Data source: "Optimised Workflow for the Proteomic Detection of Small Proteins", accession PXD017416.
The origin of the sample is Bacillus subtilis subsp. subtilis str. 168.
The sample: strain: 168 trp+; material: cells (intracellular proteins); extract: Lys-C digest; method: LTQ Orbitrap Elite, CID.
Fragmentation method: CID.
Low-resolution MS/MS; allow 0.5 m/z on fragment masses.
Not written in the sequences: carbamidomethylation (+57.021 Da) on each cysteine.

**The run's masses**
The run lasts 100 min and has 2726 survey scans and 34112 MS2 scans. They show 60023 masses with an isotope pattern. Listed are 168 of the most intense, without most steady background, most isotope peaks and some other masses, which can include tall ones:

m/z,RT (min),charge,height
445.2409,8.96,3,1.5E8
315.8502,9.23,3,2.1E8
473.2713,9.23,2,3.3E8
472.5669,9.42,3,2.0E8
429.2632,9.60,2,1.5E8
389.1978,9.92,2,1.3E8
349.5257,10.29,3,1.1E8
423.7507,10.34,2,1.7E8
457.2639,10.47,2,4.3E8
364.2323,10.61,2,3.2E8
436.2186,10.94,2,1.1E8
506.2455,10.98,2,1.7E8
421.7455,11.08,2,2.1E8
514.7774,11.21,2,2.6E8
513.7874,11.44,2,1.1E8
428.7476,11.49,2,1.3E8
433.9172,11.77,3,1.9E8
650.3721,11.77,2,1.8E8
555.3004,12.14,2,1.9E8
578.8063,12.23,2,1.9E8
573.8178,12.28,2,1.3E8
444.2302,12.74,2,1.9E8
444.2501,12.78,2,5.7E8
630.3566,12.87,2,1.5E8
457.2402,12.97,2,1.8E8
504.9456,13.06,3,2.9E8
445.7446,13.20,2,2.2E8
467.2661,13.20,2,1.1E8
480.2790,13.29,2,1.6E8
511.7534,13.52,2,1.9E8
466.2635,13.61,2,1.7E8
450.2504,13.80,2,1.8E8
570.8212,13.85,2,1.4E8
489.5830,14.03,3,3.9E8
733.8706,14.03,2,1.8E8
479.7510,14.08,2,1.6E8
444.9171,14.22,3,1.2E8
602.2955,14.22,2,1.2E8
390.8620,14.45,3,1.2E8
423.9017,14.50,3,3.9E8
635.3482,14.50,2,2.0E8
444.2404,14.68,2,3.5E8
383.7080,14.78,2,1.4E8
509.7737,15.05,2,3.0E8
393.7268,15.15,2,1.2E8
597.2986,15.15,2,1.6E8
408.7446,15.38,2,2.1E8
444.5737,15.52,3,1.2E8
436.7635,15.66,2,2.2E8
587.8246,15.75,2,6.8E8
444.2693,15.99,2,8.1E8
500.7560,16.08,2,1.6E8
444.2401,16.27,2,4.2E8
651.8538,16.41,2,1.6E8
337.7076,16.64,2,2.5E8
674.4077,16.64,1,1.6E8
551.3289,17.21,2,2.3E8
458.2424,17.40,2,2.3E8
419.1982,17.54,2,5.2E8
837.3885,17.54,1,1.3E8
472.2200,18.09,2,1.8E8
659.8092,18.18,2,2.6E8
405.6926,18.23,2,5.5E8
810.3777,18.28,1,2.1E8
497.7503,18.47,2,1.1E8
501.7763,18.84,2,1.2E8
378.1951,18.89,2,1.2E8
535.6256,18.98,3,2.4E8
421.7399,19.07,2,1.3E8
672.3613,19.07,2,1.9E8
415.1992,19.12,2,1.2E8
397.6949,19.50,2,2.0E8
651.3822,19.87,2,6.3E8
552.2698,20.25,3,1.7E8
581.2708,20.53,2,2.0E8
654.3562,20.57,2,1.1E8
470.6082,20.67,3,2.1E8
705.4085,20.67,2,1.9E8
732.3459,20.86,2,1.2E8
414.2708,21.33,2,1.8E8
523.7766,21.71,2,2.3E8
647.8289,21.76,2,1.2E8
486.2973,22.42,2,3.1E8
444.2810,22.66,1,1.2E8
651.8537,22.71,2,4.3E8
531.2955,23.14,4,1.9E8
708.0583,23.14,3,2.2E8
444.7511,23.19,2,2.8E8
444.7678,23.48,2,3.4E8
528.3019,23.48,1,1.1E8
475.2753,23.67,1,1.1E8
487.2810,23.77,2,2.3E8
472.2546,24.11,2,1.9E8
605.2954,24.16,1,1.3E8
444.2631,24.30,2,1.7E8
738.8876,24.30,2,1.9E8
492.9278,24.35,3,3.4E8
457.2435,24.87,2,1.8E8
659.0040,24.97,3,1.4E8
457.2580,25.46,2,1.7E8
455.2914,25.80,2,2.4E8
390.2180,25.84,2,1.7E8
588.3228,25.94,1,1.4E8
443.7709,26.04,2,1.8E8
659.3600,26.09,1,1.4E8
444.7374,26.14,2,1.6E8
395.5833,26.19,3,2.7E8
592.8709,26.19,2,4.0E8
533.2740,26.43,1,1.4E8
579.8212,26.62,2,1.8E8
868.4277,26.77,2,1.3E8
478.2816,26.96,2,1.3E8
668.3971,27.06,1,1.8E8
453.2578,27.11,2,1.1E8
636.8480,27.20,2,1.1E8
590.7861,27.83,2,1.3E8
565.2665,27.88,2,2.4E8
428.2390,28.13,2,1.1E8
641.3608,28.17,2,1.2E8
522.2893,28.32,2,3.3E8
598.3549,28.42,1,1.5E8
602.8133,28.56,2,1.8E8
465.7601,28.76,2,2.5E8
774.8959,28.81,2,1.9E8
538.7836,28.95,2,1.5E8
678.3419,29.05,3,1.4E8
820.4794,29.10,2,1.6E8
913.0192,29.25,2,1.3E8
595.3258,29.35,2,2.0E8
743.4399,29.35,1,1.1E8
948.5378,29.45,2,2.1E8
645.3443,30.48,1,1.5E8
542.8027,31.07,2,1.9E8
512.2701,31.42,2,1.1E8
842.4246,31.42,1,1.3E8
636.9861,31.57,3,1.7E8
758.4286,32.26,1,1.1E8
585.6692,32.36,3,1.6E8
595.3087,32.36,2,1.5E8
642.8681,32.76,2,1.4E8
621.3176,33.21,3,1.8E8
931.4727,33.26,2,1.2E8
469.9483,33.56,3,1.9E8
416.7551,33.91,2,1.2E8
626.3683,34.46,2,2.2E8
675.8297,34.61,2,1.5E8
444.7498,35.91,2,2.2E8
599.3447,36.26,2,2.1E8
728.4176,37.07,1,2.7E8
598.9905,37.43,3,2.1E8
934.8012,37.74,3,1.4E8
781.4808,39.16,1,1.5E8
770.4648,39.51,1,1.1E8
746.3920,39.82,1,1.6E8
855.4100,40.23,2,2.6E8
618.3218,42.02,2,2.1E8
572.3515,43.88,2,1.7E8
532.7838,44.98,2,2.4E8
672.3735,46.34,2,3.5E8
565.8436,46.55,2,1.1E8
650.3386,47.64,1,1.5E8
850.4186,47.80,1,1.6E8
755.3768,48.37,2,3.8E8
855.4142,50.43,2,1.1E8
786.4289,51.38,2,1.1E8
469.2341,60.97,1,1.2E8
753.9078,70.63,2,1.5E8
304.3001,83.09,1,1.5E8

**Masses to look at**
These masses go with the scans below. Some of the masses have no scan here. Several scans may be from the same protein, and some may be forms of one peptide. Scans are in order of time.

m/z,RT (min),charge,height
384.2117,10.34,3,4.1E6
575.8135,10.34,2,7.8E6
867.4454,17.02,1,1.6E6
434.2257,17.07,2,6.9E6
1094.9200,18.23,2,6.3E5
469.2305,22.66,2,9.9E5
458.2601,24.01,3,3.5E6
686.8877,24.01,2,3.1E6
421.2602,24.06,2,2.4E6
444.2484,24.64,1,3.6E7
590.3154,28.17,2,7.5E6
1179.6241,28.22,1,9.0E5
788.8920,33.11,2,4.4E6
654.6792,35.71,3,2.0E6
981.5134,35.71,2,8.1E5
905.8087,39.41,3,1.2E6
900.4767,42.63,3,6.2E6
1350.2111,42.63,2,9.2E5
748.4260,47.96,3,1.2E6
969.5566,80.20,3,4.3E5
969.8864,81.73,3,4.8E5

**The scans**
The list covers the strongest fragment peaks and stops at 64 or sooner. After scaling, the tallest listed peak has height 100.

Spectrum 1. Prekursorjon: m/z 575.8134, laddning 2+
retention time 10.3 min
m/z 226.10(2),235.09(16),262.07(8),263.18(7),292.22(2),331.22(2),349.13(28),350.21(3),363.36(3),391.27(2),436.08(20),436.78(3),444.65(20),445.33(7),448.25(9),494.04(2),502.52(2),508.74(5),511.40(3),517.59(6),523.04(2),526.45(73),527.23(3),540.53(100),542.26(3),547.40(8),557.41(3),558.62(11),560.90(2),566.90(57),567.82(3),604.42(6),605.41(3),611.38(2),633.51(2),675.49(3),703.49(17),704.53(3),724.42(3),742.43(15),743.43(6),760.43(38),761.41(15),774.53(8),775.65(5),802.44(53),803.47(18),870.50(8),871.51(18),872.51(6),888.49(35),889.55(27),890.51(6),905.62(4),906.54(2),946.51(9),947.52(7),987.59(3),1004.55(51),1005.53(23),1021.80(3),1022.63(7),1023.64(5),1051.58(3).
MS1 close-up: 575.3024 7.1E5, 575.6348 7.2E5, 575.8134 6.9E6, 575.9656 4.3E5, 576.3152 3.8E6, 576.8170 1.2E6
Ion assignments: 262.07 y2, 349.13 y3, 547.40 y5, 760.43 y7, 888.49 y8, 1051.58 y9, 526.45 y9++, 263.18 b2, 391.27 b3, 604.42 b5, 802.44 b7, 889.55 b8, 1004.55 b9, 331.22 y3-H2O, 742.43 y7-H2O, 870.50 y8-H2O, 987.59 b9-NH3, 235.09 a2, 363.36 a3, 774.53 a7, 448.25 b4 or y4, 703.49 y6 or b6, 871.51 b8-H2O or y8-NH3, 566.90 p-H2O++, 350.21 y3 isotope, 605.41 b5 isotope, 761.41 y7 isotope, 803.47 b7 isotope, 890.51 b8 isotope, 1005.53 b9 isotope
Proposed peptide: VYQGRVVSDK
Confidence: 99%
Protein: Small ribosomal subunit protein uS17 (rpsQ, P12874)

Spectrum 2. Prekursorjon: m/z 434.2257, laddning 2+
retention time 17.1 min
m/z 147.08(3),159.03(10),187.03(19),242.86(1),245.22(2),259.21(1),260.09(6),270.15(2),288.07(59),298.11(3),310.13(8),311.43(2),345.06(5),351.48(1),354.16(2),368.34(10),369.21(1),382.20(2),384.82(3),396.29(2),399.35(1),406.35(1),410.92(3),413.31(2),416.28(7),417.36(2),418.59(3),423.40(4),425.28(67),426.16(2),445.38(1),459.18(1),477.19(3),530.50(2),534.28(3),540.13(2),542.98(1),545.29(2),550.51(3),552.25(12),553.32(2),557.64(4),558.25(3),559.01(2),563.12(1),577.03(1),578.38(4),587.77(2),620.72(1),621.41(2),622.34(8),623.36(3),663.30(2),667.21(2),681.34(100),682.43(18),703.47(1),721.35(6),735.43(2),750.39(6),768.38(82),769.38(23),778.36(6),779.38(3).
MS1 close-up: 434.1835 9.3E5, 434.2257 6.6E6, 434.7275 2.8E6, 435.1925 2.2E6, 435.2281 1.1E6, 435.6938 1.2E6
Ion assignments: 147.08 y1, 310.13 y2, 423.40 y3, 552.25 y4, 681.34 y5, 768.38 y6, 384.82 y6++, 187.03 b2, 558.25 b5, 721.35 b6, 534.28 y4-H2O, 750.39 y6-H2O, 298.11 b3-H2O, 159.03 a2, 288.07 a3, 425.28 p-H2O++, 553.32 y4 isotope, 682.43 y5 isotope, 769.38 y6 isotope
Proposed peptide: VSEELYK
Confidence: 99%
Protein: DEAD-box ATP-dependent RNA helicase CshA (cshA, P96614)

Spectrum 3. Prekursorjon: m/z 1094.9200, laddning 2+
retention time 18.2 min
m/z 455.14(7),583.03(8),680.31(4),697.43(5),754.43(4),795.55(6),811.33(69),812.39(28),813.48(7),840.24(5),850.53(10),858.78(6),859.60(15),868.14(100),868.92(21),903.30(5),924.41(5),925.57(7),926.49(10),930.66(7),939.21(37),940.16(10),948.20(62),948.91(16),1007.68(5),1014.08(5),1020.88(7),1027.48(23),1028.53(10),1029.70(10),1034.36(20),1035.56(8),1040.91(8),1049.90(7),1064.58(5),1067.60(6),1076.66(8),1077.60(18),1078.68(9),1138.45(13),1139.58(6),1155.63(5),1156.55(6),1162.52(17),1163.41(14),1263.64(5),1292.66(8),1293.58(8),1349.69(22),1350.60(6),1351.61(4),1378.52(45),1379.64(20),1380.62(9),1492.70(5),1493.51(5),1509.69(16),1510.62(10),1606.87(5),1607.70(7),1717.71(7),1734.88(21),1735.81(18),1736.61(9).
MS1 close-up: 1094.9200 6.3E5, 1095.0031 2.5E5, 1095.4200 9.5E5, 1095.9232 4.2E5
Ion assignments: 697.43 y5, 754.43 y6, 811.33 y7, 926.49 y8, 1027.48 y9, 1155.63 y10, 1292.66 y11, 1349.69 y12, 1509.69 y13, 1734.88 y15, 868.14 y15++, 948.20 y16++, 1029.70 y17++, 455.14 b3, 840.24 b6, 1034.36 b8, 1162.52 b9, 1263.64 b10, 1378.52 b11, 1606.87 b14, 1138.45 y10-NH3, 1717.71 y15-NH3, 939.21 y16-H2O++, 1028.53 y9 isotope, 1035.56 b8 isotope, 1139.58 y10-NH3 isotope, 1163.41 b9 isotope, 1379.64 b11 isotope, 1510.62 y13 isotope, 1735.81 y15 isotope
Proposed peptide: MYCPQCGHQTDGGNFCEK
Confidence: 99%
Protein: Uncharacterized protein YvbI (yvbI, O32246)

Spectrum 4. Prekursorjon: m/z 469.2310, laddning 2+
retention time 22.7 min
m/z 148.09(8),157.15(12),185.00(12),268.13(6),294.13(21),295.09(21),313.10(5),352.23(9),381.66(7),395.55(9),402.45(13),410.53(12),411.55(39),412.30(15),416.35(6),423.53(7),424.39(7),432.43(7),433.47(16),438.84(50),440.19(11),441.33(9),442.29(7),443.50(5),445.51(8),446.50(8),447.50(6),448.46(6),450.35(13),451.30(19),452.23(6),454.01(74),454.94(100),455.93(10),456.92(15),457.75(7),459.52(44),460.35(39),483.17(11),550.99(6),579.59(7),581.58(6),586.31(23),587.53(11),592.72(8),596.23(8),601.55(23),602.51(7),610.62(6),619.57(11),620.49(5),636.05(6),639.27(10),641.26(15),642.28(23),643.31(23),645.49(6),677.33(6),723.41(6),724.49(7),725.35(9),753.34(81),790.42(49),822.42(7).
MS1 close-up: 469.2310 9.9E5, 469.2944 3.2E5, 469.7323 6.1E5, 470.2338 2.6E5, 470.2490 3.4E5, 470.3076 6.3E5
Ion assignments: 148.09 y1, 295.09 y2, 352.23 y3, 483.17 y4, 639.27 y5, 753.34 y6, 185.00 b2, 586.31 b5, 643.31 b6, 790.42 b7, 157.15 a2
Proposed peptide: AINRMGFE
Confidence: 99%
Protein: DEAD-box ATP-dependent RNA helicase CshA (cshA, P96614)

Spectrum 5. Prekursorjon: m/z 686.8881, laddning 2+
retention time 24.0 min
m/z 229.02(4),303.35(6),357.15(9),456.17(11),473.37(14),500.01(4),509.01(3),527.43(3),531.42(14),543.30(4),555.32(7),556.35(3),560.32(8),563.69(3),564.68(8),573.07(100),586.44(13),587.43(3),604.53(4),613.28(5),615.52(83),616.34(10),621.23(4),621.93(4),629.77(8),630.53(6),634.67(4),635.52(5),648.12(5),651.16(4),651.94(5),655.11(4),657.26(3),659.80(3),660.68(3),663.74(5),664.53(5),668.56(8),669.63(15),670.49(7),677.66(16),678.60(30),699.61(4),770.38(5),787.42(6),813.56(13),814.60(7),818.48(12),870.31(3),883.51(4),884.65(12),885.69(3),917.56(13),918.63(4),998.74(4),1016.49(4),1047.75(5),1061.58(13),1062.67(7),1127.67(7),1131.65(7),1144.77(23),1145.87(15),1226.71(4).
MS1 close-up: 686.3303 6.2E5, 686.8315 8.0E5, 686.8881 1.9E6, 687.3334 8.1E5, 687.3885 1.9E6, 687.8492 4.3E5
Ion assignments: 303.35 y2, 473.37 y4, 586.44 y5, 699.61 y6, 813.56 y7, 884.65 y8, 1047.75 y9, 1144.77 y10, 573.07 y10++, 229.02 b2, 560.32 b5, 787.42 b7, 1226.71 b11, 1127.67 y10-NH3, 543.30 b5-NH3, 657.26 b6-NH3, 770.38 b7-NH3, 883.51 b8-NH3, 587.43 y5 isotope, 814.60 y7 isotope, 885.69 y8 isotope, 1145.87 y10 isotope
Proposed peptide: NNPYANIIAVRK
Confidence: 99%
Protein: Methionine-binding lipoprotein MetQ (metQ, O32167)

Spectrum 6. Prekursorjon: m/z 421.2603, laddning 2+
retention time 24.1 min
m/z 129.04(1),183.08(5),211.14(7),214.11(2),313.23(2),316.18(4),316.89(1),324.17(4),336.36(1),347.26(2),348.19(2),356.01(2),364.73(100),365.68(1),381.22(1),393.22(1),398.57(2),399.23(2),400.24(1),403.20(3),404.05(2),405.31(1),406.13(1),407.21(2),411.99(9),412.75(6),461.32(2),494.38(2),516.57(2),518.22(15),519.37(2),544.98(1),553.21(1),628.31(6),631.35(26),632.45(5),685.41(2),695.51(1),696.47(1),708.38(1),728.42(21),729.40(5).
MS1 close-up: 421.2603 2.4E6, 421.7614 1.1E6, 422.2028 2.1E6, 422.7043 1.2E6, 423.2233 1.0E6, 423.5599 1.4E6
Ion assignments: 348.19 y3, 461.32 y4, 518.22 y5, 631.35 y6, 316.18 y6++, 728.42 y7, 364.73 y7++, 211.14 b2, 324.17 b3, 494.38 b5, 183.08 a2, 411.99 p-H2O++, 519.37 y5 isotope, 632.45 y6 isotope, 729.40 y7 isotope
Proposed peptide: IPLGLSNK
Confidence: 99%
Protein: DEAD-box ATP-dependent RNA helicase CshA (cshA, P96614)

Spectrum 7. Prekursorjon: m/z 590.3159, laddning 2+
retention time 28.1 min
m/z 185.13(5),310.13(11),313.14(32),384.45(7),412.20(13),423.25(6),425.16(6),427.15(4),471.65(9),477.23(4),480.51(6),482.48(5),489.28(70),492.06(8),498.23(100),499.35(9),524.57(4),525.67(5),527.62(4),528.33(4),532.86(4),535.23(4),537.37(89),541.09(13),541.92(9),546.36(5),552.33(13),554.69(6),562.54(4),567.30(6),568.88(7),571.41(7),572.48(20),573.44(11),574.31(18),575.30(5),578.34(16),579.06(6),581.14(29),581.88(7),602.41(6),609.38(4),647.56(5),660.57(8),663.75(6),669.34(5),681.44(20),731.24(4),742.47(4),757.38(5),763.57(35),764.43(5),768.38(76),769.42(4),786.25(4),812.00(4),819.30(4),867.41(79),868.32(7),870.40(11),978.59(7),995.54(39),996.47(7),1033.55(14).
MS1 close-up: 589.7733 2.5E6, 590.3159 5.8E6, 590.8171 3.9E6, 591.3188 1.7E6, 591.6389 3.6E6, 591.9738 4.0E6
Relative to scan 2, the neutral mass is about 312.18 Da heavier. The peaks in common include scan 2's y2, y3, y4, y5 and y6. Moved by the same mass: scan 2's b5 to 870.40 (b8 here), b6 to 1033.55 (b9 here).
Ion assignments: 310.13 y2, 423.25 y3, 552.33 y4, 681.44 y5, 768.38 y6, 867.41 y7, 995.54 y8, 498.23 y8++, 185.13 b2, 313.14 b3, 412.20 b4, 757.38 b7, 870.40 b8, 1033.55 b9, 535.23 y4-NH3, 489.28 y8-H2O++, 581.14 p-H2O++, 769.42 y6 isotope, 868.32 y7 isotope, 996.47 y8 isotope
Proposed peptide: AIQVSEELYK
Confidence: 99%
Protein: DEAD-box ATP-dependent RNA helicase CshA (cshA, P96614)

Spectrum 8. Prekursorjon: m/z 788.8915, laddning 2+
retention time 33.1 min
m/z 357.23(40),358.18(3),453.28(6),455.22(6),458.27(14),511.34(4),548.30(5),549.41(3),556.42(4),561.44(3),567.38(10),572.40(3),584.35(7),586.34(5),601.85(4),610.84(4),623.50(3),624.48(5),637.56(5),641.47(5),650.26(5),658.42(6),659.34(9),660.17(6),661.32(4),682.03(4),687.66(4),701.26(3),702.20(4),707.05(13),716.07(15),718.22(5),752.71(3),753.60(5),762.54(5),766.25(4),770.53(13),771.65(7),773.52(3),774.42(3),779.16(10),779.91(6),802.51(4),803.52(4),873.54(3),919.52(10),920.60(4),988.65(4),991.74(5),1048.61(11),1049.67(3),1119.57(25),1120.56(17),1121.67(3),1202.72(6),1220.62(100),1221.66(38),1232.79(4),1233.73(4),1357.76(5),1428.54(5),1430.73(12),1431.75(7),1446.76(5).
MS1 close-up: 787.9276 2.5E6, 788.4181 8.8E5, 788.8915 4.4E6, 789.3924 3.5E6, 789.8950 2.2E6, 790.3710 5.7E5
Ion assignments: 357.23 y3, 458.27 y4, 658.42 y6, 753.60 y13++, 455.22 b4, 586.34 b5, 919.52 b8, 1048.61 b9, 1119.57 b10, 1220.62 b11, 659.34 b12++, 1430.73 b13, 716.07 b13++, 511.34 y5-H2O, 1202.72 b11-H2O, 707.05 b13-H2O++, 779.91 p-H2O++, 358.18 y3 isotope, 920.60 b8 isotope, 1049.67 b9 isotope, 1120.56 b10 isotope, 1221.66 b11 isotope, 1431.75 b13 isotope
Proposed peptide: AINRMGFEEATPIQ
Confidence: 99%
Protein: DEAD-box ATP-dependent RNA helicase CshA (cshA, P96614)

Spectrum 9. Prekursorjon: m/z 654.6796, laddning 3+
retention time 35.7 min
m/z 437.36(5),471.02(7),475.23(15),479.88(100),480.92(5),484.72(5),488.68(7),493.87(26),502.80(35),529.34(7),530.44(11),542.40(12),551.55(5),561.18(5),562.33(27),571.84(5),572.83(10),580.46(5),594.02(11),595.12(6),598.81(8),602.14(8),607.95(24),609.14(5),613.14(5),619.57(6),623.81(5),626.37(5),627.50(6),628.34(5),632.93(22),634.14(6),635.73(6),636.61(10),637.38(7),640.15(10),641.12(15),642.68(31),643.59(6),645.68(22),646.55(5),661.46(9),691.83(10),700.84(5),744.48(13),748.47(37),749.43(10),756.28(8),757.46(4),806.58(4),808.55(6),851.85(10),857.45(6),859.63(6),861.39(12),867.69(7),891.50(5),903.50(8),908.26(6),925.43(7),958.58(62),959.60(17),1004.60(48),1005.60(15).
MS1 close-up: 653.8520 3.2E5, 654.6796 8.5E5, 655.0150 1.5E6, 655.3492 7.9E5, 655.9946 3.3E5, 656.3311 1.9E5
Ion assignments: 475.23 y5, 562.33 y6, 661.46 y7, 748.47 y8, 861.39 y9, 958.58 y10, 479.88 y10++, 530.44 y11++, 867.69 y18++, 756.28 b8, 903.50 b9, 1004.60 b10, 502.80 b10++, 607.95 b12++, 700.84 b14++, 744.48 b15++, 808.55 b17++, 851.85 b18++, 493.87 b10-H2O++, 691.83 b14-H2O++, 542.40 b11-H2O++ or a6, 749.43 y8 isotope, 757.46 b8 isotope, 959.60 y10 isotope, 1005.60 b10 isotope
Proposed peptide: IDGRAGGEFTPLSVSGASLK
Confidence: 99%
Protein: 3-phosphoshikimate 1-carboxyvinyltransferase (aroA, P20691)

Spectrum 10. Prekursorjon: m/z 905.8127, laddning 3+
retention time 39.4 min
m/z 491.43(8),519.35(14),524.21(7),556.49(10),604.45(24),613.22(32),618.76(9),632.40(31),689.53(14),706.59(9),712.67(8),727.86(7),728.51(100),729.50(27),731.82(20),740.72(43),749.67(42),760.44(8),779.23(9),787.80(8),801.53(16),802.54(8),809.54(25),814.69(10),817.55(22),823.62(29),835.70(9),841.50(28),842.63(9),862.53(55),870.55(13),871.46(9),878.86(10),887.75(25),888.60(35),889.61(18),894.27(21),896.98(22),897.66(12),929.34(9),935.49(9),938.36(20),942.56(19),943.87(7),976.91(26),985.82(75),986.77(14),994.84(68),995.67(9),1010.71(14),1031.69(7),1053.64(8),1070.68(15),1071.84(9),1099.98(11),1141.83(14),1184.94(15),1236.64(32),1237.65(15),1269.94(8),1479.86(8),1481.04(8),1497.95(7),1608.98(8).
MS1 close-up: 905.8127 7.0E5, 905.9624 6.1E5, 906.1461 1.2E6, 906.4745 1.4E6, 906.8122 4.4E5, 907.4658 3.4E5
Ion assignments: 728.51 y7, 841.50 y8, 942.56 y9, 1070.68 y10, 1141.83 y11, 1269.94 y12, 1479.86 y14, 740.72 y14++, 935.49 b8, 1236.64 b11, 618.76 b11++, 787.80 b14++, 887.75 b16++, 938.36 b17++, 994.84 b18++, 1099.98 b20++, 1184.94 b22++, 1053.64 y10-NH3, 817.55 y16-H2O++, 814.69 b15-H2O++, 985.82 b18-H2O++, 823.62 b15++ or y8-H2O, 729.50 y7 isotope, 842.63 y8 isotope, 1071.84 y10 isotope, 1237.65 b11 isotope, 1481.04 y14 isotope
Proposed peptide: AINRM(+15.99)GFEEATPIQAQTIPLGLSNK
Confidence: 90%
Protein: DEAD-box ATP-dependent RNA helicase CshA (cshA, P96614)

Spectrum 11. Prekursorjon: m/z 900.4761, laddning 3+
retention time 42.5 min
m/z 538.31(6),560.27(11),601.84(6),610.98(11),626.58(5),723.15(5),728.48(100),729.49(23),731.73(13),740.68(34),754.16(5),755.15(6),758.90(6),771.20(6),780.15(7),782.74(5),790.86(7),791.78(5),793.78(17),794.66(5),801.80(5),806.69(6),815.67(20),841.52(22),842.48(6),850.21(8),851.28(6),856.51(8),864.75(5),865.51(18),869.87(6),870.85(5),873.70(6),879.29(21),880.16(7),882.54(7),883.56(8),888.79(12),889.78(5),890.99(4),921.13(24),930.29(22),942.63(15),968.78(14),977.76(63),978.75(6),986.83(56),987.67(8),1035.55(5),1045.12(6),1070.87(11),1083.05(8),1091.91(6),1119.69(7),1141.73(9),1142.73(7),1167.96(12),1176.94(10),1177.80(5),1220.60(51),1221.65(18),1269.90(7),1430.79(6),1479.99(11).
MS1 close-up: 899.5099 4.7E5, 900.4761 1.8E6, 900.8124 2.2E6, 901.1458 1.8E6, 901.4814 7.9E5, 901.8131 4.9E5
Against scan 10, the neutral mass is about 16.01 Da lighter. Recurring here: that scan's y7, y8, y9, y10, y11, y12, y14 and y14++. Shifted by that mass, divided by the ion's charge: that scan's b11 to 1220.60, b11++ to 610.98, b14++ to 780.15, b16++ to 879.29, b17++ to 930.29.
Ion assignments: 728.48 y7, 841.52 y8, 942.63 y9, 1070.87 y10, 1141.73 y11, 1269.90 y12, 1479.99 y14, 740.68 y14++, 1119.69 b10, 560.27 b10++, 1220.60 b11, 610.98 b11++, 1430.79 b13, 780.15 b14++, 815.67 b15++, 879.29 b16++, 930.29 b17++, 986.83 b18++, 1176.94 b22++, 731.73 y14-H2O++, 921.13 b17-H2O++, 977.76 b18-H2O++, 1167.96 b22-H2O++, 729.49 y7 isotope, 842.48 y8 isotope, 1142.73 y11 isotope, 1221.65 b11 isotope
Proposed peptide: AINRMGFEEATPIQAQTIPLGLSNK
Confidence: 99%
Protein: DEAD-box ATP-dependent RNA helicase CshA (cshA, P96614)

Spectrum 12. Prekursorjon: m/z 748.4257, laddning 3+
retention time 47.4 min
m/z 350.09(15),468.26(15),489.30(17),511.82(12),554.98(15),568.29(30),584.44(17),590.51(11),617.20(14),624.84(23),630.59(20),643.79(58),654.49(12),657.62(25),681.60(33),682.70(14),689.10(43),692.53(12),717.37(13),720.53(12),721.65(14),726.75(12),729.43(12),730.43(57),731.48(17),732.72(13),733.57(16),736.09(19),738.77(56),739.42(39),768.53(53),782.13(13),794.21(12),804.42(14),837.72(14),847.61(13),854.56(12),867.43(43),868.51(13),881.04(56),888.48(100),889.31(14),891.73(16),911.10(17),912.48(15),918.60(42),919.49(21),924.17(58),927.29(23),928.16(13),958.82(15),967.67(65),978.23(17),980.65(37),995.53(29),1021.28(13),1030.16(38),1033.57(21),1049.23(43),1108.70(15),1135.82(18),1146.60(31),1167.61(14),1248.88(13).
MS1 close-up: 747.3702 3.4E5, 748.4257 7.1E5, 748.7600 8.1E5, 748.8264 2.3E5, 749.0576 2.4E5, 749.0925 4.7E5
Against scan 7, the neutral mass is about 1063.64 Da heavier. The peaks in common include scan 7's y5, y6, y7 and y8. Moved by the same mass, divided by the ion's charge: that scan's b2 to 1248.88 (b12 here), y8++ to 1030.16 (y18++ here).
Ion assignments: 681.60 y5, 768.53 y6, 867.43 y7, 995.53 y8, 1108.70 y9, 590.51 y10++, 888.48 y15++, 924.17 y16++, 980.65 y17++, 1030.16 y18++, 468.26 b5, 1135.82 b11, 568.29 b11++, 1248.88 b12, 624.84 b12++, 689.10 b13++, 738.77 b14++, 782.13 b15++, 911.10 b17++, 967.67 b18++, 1049.23 b19++, 837.72 b16-H2O++, 958.82 b18-H2O++, 682.70 y5 isotope, 868.51 y7 isotope
Proposed peptide: AIVIAPTRELAIQVSEELYK
Confidence: 99%
Protein: DEAD-box ATP-dependent RNA helicase CshA (cshA, P96614)

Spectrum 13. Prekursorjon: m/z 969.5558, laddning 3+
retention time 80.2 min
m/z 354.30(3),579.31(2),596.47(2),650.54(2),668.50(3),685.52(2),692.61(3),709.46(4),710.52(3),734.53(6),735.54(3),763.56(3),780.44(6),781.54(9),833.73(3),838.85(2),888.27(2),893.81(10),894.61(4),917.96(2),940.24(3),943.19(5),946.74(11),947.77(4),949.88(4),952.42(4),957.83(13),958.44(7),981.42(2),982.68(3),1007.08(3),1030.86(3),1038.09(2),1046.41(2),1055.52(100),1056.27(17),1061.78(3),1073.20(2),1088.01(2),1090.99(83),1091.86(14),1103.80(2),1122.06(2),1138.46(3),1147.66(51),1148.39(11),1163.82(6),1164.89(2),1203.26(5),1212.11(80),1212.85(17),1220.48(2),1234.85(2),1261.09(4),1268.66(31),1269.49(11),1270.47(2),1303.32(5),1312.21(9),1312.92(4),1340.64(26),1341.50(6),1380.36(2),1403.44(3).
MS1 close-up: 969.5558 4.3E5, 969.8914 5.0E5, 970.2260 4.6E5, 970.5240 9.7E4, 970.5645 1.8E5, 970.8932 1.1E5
Ion assignments: 734.53 y7, 946.74 y9, 1061.78 y10, 893.81 y17++, 1055.52 y20++, 1090.99 y21++, 1147.66 y22++, 1212.11 y23++, 1268.66 y24++, 1312.21 y25++, 1340.64 y26++, 709.46 b7-H2O, 780.44 b8-H2O, 781.54 b8-NH3, 735.54 y7 isotope, 947.77 y9 isotope
Proposed peptide: LNGSIELAPLIGLADRIVDIVSTGQTLK
Confidence: 99%
Protein: ATP phosphoribosyltransferase (hisG, O34520)

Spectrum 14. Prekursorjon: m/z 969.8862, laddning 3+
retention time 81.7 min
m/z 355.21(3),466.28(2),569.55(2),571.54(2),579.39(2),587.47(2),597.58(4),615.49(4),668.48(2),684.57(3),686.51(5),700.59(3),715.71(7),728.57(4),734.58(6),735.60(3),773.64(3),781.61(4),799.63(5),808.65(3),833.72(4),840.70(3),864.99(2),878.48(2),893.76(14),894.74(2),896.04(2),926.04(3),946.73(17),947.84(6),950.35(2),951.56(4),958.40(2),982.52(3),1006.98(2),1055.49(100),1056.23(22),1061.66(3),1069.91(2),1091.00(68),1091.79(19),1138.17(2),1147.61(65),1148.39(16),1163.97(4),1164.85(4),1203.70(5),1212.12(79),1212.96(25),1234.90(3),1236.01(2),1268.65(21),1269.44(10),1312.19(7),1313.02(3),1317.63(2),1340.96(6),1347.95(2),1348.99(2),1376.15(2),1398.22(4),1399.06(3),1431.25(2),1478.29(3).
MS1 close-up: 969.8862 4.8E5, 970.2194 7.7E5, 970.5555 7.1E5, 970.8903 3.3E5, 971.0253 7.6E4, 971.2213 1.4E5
Ion assignments: nothing assigned
Proposed peptide: no reliable match

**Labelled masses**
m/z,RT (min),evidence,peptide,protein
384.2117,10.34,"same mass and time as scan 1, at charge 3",VYQGRVVSDK,rpsQ
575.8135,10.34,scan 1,VYQGRVVSDK,rpsQ
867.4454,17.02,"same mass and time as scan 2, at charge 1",VSEELYK,cshA
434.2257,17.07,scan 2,VSEELYK,cshA
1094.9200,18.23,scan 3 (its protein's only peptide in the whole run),MYCPQCGHQTDGGNFCEK,yvbI (rests on one peptide)
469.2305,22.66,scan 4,AINRMGFE,cshA
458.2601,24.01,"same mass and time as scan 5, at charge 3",NNPYANIIAVRK,metQ
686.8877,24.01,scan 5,NNPYANIIAVRK,metQ
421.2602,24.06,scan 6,IPLGLSNK,cshA
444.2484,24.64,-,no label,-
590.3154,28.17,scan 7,AIQVSEELYK,cshA
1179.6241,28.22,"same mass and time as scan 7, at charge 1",AIQVSEELYK,cshA
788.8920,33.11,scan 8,AINRMGFEEATPIQ,cshA
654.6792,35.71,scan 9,IDGRAGGEFTPLSVSGASLK,aroA
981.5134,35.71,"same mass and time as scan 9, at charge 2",IDGRAGGEFTPLSVSGASLK,aroA
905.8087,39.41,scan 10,AINRM(+15.99)GFEEATPIQAQTIPLGLSNK,cshA
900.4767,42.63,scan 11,AINRMGFEEATPIQAQTIPLGLSNK,cshA
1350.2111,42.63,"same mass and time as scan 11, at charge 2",AINRMGFEEATPIQAQTIPLGLSNK,cshA
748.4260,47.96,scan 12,AIVIAPTRELAIQVSEELYK,cshA
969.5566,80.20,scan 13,LNGSIELAPLIGLADRIVDIVSTGQTLK,hisG
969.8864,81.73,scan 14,no label,-

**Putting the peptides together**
- Scans 2, 4, 6, 7, 8, 10, 11 and 12: 7 peptides of DEAD-box ATP-dependent RNA helicase CshA (cshA, P96614). These scans cover residues 17-41 and 74-93 of its 494 residues.